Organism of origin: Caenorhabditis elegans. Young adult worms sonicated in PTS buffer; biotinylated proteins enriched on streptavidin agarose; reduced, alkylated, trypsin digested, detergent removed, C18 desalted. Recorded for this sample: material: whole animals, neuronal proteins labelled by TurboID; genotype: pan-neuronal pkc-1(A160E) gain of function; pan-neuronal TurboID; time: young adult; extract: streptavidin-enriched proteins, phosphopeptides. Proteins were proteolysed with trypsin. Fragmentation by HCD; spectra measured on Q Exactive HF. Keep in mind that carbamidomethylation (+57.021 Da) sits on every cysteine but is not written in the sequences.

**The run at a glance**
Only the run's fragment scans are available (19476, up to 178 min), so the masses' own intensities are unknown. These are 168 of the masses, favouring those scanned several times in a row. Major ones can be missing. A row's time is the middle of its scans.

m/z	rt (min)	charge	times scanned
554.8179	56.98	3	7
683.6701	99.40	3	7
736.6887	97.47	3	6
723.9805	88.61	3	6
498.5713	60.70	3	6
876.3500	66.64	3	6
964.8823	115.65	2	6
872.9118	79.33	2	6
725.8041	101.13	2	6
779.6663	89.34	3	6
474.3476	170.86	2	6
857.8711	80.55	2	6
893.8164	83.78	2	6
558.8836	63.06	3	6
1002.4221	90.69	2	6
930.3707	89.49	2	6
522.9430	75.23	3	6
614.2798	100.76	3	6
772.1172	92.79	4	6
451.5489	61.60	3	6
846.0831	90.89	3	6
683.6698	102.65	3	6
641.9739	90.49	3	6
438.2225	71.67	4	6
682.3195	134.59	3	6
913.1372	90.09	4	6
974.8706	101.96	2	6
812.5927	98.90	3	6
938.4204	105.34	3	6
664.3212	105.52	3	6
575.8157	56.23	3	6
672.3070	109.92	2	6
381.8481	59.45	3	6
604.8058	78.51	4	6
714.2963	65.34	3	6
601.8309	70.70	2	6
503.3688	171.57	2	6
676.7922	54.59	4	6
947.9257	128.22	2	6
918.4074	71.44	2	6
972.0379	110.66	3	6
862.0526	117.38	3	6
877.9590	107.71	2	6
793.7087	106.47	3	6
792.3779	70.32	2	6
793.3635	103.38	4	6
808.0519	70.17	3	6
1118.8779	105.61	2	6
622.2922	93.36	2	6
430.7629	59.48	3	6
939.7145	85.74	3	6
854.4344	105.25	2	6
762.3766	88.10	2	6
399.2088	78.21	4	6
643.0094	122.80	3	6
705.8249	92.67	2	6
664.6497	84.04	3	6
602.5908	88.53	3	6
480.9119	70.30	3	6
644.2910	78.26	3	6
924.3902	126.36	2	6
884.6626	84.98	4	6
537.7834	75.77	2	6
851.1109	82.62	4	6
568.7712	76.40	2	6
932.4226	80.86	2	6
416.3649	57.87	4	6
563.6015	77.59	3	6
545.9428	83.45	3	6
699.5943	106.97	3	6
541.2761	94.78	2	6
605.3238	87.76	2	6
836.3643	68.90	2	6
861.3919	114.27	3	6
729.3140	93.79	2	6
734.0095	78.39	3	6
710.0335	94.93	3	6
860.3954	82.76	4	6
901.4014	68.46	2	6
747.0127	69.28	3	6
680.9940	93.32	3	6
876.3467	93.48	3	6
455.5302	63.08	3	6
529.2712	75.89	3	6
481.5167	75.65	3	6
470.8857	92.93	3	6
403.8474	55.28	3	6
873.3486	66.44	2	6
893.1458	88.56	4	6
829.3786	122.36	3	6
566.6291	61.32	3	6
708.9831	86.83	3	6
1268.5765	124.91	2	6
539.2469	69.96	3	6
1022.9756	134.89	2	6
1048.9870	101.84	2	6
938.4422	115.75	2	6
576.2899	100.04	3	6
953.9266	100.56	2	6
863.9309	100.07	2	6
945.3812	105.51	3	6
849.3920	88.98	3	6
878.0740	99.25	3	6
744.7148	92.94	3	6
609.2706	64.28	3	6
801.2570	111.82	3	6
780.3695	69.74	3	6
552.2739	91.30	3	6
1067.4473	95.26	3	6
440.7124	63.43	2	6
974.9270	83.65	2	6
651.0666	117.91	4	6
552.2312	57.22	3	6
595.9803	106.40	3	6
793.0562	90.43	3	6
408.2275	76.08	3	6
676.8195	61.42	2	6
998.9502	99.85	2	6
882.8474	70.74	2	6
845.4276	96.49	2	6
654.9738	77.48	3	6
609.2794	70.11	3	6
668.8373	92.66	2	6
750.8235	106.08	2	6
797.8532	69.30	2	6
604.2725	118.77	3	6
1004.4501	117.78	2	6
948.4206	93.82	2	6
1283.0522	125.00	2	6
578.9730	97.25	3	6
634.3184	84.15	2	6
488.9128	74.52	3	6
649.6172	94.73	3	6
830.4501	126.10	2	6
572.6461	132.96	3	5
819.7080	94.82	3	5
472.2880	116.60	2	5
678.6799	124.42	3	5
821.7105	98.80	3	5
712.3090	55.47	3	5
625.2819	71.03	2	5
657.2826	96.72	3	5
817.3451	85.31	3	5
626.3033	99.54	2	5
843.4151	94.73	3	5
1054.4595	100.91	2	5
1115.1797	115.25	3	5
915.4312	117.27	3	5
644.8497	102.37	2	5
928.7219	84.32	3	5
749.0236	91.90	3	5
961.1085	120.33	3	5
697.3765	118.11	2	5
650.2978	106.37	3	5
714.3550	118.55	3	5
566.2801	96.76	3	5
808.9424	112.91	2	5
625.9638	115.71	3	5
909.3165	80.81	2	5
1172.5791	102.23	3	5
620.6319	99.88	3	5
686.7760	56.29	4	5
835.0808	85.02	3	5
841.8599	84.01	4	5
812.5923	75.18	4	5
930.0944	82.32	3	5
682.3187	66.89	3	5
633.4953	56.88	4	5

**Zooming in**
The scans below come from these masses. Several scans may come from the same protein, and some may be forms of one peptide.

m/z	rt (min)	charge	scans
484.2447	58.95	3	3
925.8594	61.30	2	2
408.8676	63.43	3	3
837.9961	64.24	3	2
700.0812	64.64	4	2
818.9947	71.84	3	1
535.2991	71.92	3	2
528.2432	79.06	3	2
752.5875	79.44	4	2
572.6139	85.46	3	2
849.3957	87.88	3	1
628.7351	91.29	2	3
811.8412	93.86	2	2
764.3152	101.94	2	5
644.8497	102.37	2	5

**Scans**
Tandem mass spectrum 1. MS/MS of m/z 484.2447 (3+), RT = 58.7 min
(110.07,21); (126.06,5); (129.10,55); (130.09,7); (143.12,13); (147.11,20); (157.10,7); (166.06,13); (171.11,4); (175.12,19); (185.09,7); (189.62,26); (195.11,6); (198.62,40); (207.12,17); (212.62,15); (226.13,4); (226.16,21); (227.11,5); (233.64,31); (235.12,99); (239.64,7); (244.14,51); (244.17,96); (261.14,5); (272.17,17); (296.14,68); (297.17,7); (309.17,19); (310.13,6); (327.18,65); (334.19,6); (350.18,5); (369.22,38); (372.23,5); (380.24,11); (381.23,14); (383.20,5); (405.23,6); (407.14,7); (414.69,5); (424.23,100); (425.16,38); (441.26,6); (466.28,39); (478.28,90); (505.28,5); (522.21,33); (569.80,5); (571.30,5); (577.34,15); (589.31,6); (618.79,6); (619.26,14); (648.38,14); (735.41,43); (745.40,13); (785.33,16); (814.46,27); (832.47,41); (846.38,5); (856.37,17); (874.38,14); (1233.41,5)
Peaks accounted for: nothing assigned
Best match: unidentified

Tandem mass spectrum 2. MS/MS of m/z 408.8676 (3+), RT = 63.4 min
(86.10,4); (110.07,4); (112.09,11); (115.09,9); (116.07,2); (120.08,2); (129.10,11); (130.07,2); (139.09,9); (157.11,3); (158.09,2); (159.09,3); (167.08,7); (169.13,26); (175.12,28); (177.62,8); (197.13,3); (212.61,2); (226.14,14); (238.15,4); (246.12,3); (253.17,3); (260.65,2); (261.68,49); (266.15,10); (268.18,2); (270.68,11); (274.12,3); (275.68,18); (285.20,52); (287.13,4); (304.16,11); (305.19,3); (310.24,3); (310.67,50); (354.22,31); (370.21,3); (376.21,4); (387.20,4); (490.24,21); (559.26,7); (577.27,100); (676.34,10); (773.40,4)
Peaks accounted for: 175.12: y1, 304.16: y2, 490.24: y3, 577.27: y4, 676.34: y5, 773.40: y6, 387.20: y6^2+, 285.20: b2, 157.11: y1-18, 158.09: y1-17, 287.13: y2-17, 559.26: y4-18, 268.18: b2-17, 354.22: b3-98, 177.62: b3-98^2+, 226.14: b4-98^2+, 275.68: b5-98^2+, 376.21: p-98^3+, 169.13: int. PV-28, 197.13: int. PV, 246.12: int. SW-28, 274.12: int. SW, 112.09: Imm-R-17, 159.09: Imm-W
Best match: RKS[Phospho]PVSWER (confidence 0.99)

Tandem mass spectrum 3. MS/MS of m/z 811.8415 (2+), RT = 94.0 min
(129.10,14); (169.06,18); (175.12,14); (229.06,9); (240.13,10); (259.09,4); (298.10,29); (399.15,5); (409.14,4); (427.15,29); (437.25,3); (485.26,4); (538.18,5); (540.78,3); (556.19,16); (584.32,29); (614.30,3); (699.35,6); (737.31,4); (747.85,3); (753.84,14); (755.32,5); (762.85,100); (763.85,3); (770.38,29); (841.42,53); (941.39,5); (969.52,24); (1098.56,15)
Peaks accounted for: 175.12: y1, 437.25: y3, 584.32: y4, 699.35: y5, 770.38: y6, 841.42: y7, 969.52: y8, 485.26: y8^2+, 1098.56: y9, 614.30: y10^2+, 427.15: b7^2+, 540.78: y9-18^2+, 169.06: b2-98, 298.10: b3-98, 556.19: b5-98, 755.32: b7-98, 941.39: b9-98, 762.85: p-98^2+, 259.09: int. EE
Best match: [Acetyl]-S[Phospho]GEEEKAADFYVR (confidence 0.99)

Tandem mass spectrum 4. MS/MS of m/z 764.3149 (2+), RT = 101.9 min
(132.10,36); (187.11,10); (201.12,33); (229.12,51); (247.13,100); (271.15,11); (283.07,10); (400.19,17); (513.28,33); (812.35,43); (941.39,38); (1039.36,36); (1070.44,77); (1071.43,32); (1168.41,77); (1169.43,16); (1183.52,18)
Peaks accounted for: 132.10: y1, 247.13: y2, 271.15: b2, 400.19: b3, 513.28: b4, 1039.36: b8, 1168.41: b9, 229.12: y2-18, 812.35: b7-98, 941.39: b8-98, 1070.44: b9-98, 1183.52: b10-98
Best match: RNELDS[Phospho]DEELDL (confidence 0.99)

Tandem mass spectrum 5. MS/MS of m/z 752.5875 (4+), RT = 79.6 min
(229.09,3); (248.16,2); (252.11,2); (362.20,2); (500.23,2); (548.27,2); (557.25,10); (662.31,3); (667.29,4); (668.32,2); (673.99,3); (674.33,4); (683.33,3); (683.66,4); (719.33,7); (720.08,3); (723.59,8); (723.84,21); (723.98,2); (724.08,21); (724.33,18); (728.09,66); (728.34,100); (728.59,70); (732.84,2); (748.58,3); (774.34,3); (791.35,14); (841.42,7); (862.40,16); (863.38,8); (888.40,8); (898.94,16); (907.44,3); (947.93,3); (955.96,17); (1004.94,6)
Peaks accounted for: 248.16: y2, 362.20: y3, 548.27: y5, 662.31: y6, 791.35: y7, 862.40: y8, 500.23: y9^2+, 557.25: y10^2+, 667.29: y17^3+, 947.93: b15^2+, 1004.94: b16^2+, 774.34: y7-17, 841.42: b14-98^2+, 898.94: b15-98^2+, 955.96: b16-98^2+, 728.09: p-98^4+, 728.34: p-98^4+ isotope, 728.59: p-98^4+ 2nd isotope
Best match: LILRS[Phospho]ESEERELEDDNHAENGENTK (confidence 0.50); or LILRSES[Phospho]EERELEDDNHAENGENTK (confidence 0.40)

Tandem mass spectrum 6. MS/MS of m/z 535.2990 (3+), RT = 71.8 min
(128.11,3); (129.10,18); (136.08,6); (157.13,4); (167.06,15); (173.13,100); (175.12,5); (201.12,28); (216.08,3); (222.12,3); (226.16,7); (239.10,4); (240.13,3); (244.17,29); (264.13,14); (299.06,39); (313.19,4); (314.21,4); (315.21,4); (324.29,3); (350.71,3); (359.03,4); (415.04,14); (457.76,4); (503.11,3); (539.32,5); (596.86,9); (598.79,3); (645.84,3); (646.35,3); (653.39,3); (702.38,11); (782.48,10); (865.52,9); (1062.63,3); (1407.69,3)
Peaks accounted for: 244.17: y2, 315.21: y3, 782.48: y7, 645.84: y11^2+, 702.38: y12^2+, 201.12: b2, 314.21: b3, 129.10: y1-18, 226.16: y2-18, 865.52: y8-98, 596.86: y11-98^2+, 653.39: y12-98^2+, 173.13: a2, 313.19: int. LAQ, 539.32: int. PEKLA
Best match: SILAQKT[Phospho]PEKLAPK (confidence 0.90)

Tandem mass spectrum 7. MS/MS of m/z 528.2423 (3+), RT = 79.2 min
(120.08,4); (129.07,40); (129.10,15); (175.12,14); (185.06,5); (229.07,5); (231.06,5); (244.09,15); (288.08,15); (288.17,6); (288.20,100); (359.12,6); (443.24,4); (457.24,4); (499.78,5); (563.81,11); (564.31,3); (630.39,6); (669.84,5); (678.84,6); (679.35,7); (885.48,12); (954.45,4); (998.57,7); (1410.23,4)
Peaks accounted for: 175.12: y1, 288.20: y2, 630.39: y5, 129.07: b2, 244.09: b3, 359.12: b4, 885.48: y8-98, 443.24: y8-98^2+, 998.57: y9-98, 499.78: y9-98^2+, 563.81: y11-98^2+, 678.84: y13-98^2+, 231.06: int. DD, 288.08: int. DDG, 679.35: y13-98^2+ isotope
Best match: GADDGAIS[Phospho]ADKVDIR (confidence 0.99)

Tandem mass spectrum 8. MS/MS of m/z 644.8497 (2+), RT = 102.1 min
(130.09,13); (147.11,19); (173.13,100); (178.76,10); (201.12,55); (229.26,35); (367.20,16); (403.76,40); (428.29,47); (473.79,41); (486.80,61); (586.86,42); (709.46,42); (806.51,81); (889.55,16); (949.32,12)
Peaks accounted for: 147.11: y1, 428.29: y4, 709.46: y7, 806.51: y8, 403.76: y8^2+, 201.12: b2, 130.09: y1-17, 889.55: y9-98, 173.13: a2
Best match: SLTT[Phospho]PPLAPALK (confidence 0.95)

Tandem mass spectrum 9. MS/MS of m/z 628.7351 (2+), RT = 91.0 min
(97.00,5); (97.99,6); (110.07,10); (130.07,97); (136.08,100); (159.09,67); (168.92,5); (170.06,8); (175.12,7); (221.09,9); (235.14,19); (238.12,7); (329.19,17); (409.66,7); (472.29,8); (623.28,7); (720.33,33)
Peaks accounted for: 175.12: y1, 623.28: y5
Best match: LS[Phospho]SS[Phospho]VTSMER (confidence 0.20); or LS[Phospho]S[Phospho]SVTSMER (confidence 0.15); or LSS[Phospho]S[Phospho]VTSMER (confidence 0.15)

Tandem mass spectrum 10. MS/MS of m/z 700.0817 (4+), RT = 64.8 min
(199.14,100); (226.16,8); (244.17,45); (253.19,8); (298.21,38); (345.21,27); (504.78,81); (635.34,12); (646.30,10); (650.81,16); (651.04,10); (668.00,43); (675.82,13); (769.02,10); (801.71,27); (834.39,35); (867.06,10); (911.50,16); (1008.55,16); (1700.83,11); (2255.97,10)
Peaks accounted for: 244.17: y2, 345.21: y3, 911.50: y8, 1008.55: y9, 504.78: y9^2+, 867.06: y22^3+, 199.14: b2, 298.21: b3, 226.16: y2-18
Best match: VVVVKEEQNHESDS[Phospho]EPPTRPDTPK (confidence 0.45); or VVVVKEEQNHES[Phospho]DSEPPTRPDTPK (confidence 0.45)

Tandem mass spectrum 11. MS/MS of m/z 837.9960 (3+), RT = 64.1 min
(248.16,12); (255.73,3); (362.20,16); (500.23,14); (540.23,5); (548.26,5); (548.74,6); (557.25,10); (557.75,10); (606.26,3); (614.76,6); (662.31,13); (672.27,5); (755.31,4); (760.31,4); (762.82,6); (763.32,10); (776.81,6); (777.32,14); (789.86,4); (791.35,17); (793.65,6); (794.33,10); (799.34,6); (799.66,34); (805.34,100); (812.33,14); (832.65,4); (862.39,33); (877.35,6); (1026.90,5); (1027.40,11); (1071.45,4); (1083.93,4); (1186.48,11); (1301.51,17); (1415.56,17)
Peaks accounted for: 248.16: y2, 362.20: y3, 548.26: y5, 662.31: y6, 791.35: y7, 862.39: y8, 500.23: y9^2+, 557.25: y10^2+, 614.76: y11^2+, 672.27: y12^2+, 548.74: y10-17^2+, 1071.45: b9-98, 1186.48: b10-98, 1301.51: b11-98, 1415.56: b12-98, 776.81: b13-98^2+, 812.33: b14-98^2+, 1026.90: b18-98^2+, 1083.93: b19-98^2+, 805.34: p-98^3+, 557.75: y10^2+ isotope, 1027.40: b18-98^2+ isotope
Best match: SES[Phospho]EERELEDDNHAENGENTK (confidence 0.50); or S[Phospho]ESEERELEDDNHAENGENTK (confidence 0.45)

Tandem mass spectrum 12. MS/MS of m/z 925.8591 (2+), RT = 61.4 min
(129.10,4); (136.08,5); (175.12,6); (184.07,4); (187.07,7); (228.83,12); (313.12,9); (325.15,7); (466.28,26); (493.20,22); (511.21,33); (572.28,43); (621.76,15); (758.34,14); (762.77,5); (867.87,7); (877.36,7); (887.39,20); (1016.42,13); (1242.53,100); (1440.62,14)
Peaks accounted for: 175.12: y1, 572.28: y5, 758.34: y7, 887.39: y8, 1016.42: y9, 1242.53: y11, 621.76: y11^2+, 1440.62: y13, 187.07: b2, 313.12: b4-98, 511.21: b6-98
Best match: DAGS[Phospho]PTPEEEGEPNGER (confidence 0.98)

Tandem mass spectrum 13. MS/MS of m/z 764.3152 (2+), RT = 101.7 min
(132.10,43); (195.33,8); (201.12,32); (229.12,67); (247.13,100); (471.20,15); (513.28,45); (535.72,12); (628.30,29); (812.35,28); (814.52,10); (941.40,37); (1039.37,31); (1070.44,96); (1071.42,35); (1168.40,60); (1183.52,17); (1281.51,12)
The same precursor as scan 4 and at about the same time. Recurring here: scan 4's b4, b8, b9, y1 and y2.
Peaks accounted for: 132.10: y1, 247.13: y2, 513.28: b4, 628.30: b5, 1039.37: b8, 1168.40: b9, 1281.51: b10, 229.12: y2-18, 812.35: b7-98, 941.40: b8-98, 471.20: b8-98^2+, 1070.44: b9-98, 535.72: b9-98^2+, 1183.52: b10-98
Best match: RNELDS[Phospho]DEELDL (confidence 0.99)

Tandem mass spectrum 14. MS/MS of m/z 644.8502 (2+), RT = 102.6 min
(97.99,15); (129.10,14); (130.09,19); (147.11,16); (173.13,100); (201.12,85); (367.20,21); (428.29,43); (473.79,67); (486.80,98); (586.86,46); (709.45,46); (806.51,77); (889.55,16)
Same precursor as scan 8. Recurring here: scan 8's b2, y1, y4, y7 and y8.
Peaks accounted for: 147.11: y1, 428.29: y4, 709.45: y7, 806.51: y8, 201.12: b2, 129.10: y1-18, 130.09: y1-17, 889.55: y9-98, 173.13: a2
Best match: SLTT[Phospho]PPLAPALK (confidence 0.95)

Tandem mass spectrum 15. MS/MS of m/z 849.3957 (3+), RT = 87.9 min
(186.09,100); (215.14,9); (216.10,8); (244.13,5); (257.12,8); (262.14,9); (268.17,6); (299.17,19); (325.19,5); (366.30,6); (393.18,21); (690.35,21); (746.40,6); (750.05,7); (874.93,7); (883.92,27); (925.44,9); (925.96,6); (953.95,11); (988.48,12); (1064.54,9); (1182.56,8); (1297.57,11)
Peaks accounted for: nothing assigned
Best match: no reliable match

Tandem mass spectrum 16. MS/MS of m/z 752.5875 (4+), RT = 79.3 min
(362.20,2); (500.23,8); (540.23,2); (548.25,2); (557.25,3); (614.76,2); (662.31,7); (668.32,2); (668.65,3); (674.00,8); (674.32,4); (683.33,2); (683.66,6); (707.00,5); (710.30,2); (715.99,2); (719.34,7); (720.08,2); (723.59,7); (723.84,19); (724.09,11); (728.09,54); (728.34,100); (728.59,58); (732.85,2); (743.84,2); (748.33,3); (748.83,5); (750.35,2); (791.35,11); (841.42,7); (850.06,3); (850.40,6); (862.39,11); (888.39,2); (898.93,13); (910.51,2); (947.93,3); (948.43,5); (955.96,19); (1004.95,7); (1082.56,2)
Peaks accounted for: 362.20: y3, 662.31: y6, 791.35: y7, 862.39: y8, 500.23: y9^2+, 557.25: y10^2+, 614.76: y11^2+, 710.30: y18^3+, 947.93: b15^2+, 1004.95: b16^2+, 715.99: b17^3+, 910.51: b8-98, 841.42: b14-98^2+, 898.93: b15-98^2+, 955.96: b16-98^2+, 728.09: p-98^4+, 748.33: p-17^4+, 728.34: p-98^4+ isotope, 728.59: p-98^4+ 2nd isotope, 948.43: b15^2+ isotope
Best match: LILRS[Phospho]ESEERELEDDNHAENGENTK (confidence 0.50); or LILRSES[Phospho]EERELEDDNHAENGENTK (confidence 0.40)

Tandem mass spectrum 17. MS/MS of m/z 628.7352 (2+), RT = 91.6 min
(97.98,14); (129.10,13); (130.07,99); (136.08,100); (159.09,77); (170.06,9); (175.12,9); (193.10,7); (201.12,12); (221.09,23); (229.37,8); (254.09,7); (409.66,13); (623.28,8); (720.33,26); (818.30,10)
Peaks accounted for: 175.12: y1, 623.28: y5, 201.12: b2
Best match: LSS[Phospho]S[Phospho]VTSMER (confidence 0.55)

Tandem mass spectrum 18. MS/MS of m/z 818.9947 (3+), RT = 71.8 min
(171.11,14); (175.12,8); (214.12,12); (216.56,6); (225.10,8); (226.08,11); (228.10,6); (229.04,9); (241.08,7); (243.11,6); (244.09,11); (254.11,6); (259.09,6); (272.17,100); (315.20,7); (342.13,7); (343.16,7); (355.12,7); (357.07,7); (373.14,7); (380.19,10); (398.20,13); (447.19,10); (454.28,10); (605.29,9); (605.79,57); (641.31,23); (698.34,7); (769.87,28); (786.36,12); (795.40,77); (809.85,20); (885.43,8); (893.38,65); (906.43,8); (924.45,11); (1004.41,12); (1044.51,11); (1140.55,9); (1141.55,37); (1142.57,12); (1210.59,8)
Peaks accounted for: 175.12: y1, 272.17: y2, 893.38: y7, 447.19: y7^2+, 214.12: b2, 343.16: b3, 454.28: y4-98, 698.34: y6-98, 795.40: y7-98, 398.20: y7-98^2+, 1004.41: y8-18, 226.08: int. NE-18, 241.08: int. EE-18, 243.11: int. NQ, 244.09: int. NE, 259.09: int. EE, 342.13: int. EPD, 355.12: int. NEE-18, 373.14: int. NEE
Best match: VNEESTDASENQEEPDELS[Phospho]PR (confidence 0.90)

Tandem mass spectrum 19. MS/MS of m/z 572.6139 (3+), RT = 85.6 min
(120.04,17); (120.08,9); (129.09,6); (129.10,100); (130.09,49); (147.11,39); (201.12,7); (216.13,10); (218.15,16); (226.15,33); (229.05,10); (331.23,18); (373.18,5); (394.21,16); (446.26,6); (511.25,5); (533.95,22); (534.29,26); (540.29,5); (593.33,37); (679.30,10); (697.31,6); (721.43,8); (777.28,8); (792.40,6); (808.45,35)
Peaks accounted for: 147.11: y1, 218.15: y2, 331.23: y3, 446.26: y4, 593.33: y5, 721.43: y6, 808.45: y7, 129.10: y1-18, 130.09: y1-17, 201.12: y2-17, 394.21: b4-18, 697.31: b7-98, 777.28: b7-18, 216.13: int. SK, 226.15: int. PK, 120.08: Imm-F
Best match: EGPKS[Phospho]SEISKFDLAK (confidence 0.55); or EGPKSS[Phospho]EISKFDLAK (confidence 0.40)

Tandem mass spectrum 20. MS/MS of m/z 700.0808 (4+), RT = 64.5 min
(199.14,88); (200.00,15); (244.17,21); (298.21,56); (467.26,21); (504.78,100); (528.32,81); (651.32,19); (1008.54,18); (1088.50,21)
Peaks accounted for: 244.17: y2, 1008.54: y9, 504.78: y9^2+, 199.14: b2, 298.21: b3
Best match: VVVVKEEQNHES[Phospho]DSEPPTRPDTPK (confidence 0.30); or VVVVKEEQNHESDS[Phospho]EPPTRPDTPK (confidence 0.30)

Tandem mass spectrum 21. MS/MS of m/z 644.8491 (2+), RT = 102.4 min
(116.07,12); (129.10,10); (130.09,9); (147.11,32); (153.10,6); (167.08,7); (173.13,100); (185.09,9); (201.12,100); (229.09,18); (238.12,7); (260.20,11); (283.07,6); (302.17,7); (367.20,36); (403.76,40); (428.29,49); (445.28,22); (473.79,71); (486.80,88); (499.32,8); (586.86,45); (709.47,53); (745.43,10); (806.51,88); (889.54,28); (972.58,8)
The same precursor as scan 8 and at about the same time. Recurring here: that scan's b2, y1, y4, y7, y8 and y8^2+.
Peaks accounted for: 147.11: y1, 260.20: y2, 428.29: y4, 499.32: y5, 709.47: y7, 806.51: y8, 403.76: y8^2+, 201.12: b2, 302.17: b3, 129.10: y1-18, 130.09: y1-17, 889.54: y9-98, 445.28: y9-98^2+, 173.13: a2, 283.07: int. TT[Phospho]
Best match: SLTT[Phospho]PPLAPALK (confidence 0.99)

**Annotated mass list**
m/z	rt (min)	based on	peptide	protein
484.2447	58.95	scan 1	unknown	-
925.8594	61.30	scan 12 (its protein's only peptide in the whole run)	DAGS[Phospho]PTPEEEGEPNGER	hpo-11 (rests on one peptide)
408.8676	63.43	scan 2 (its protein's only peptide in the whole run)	RKS[Phospho]PVSWER	Coiled-coil domain-containing protein 146 (O18051) (rests on one peptide)
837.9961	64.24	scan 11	SES[Phospho]EERELEDDNHAENGENTK (site uncertain)	baz-2
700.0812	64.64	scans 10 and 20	VVVVKEEQNHESDS[Phospho]EPPTRPDTPK (site uncertain)	baz-2
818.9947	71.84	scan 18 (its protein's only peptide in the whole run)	VNEESTDASENQEEPDELS[Phospho]PR	Protein kinase domain-containing protein (O62424) (rests on one peptide)
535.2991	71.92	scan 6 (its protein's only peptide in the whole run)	SILAQKT[Phospho]PEKLAPK	Telomere_reg-2 domain-containing protein (O01756) (rests on one peptide)
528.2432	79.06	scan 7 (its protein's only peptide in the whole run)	GADDGAIS[Phospho]ADKVDIR	B0416.5 (rests on one peptide)
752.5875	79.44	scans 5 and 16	LILRS[Phospho]ESEERELEDDNHAENGENTK (site uncertain)	baz-2
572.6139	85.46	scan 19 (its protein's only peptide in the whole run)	EGPKS[Phospho]SEISKFDLAK (site uncertain)	C06A1.3 (rests on one peptide)
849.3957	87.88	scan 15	unknown	-
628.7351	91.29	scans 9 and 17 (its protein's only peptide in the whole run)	LSS[Phospho]S[Phospho]VTSMER (uncertain)	dct-6, if the peptide is right (rests on one peptide)
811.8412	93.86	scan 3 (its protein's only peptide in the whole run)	[Acetyl]-S[Phospho]GEEEKAADFYVR	mag-1 (rests on one peptide)
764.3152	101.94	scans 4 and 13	RNELDS[Phospho]DEELDL	D2005.3
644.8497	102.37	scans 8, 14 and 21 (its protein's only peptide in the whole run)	SLTT[Phospho]PPLAPALK	btbd-10 (rests on one peptide)

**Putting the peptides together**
- Scans 5, 10, 11 and 16: 3 peptides of Bromodomain adjacent to zinc finger domain protein 2 (baz-2, Q23590). These scans cover residues 701-724 and 1211-1235 of its 1390 residues. Scan 20 may belong here too.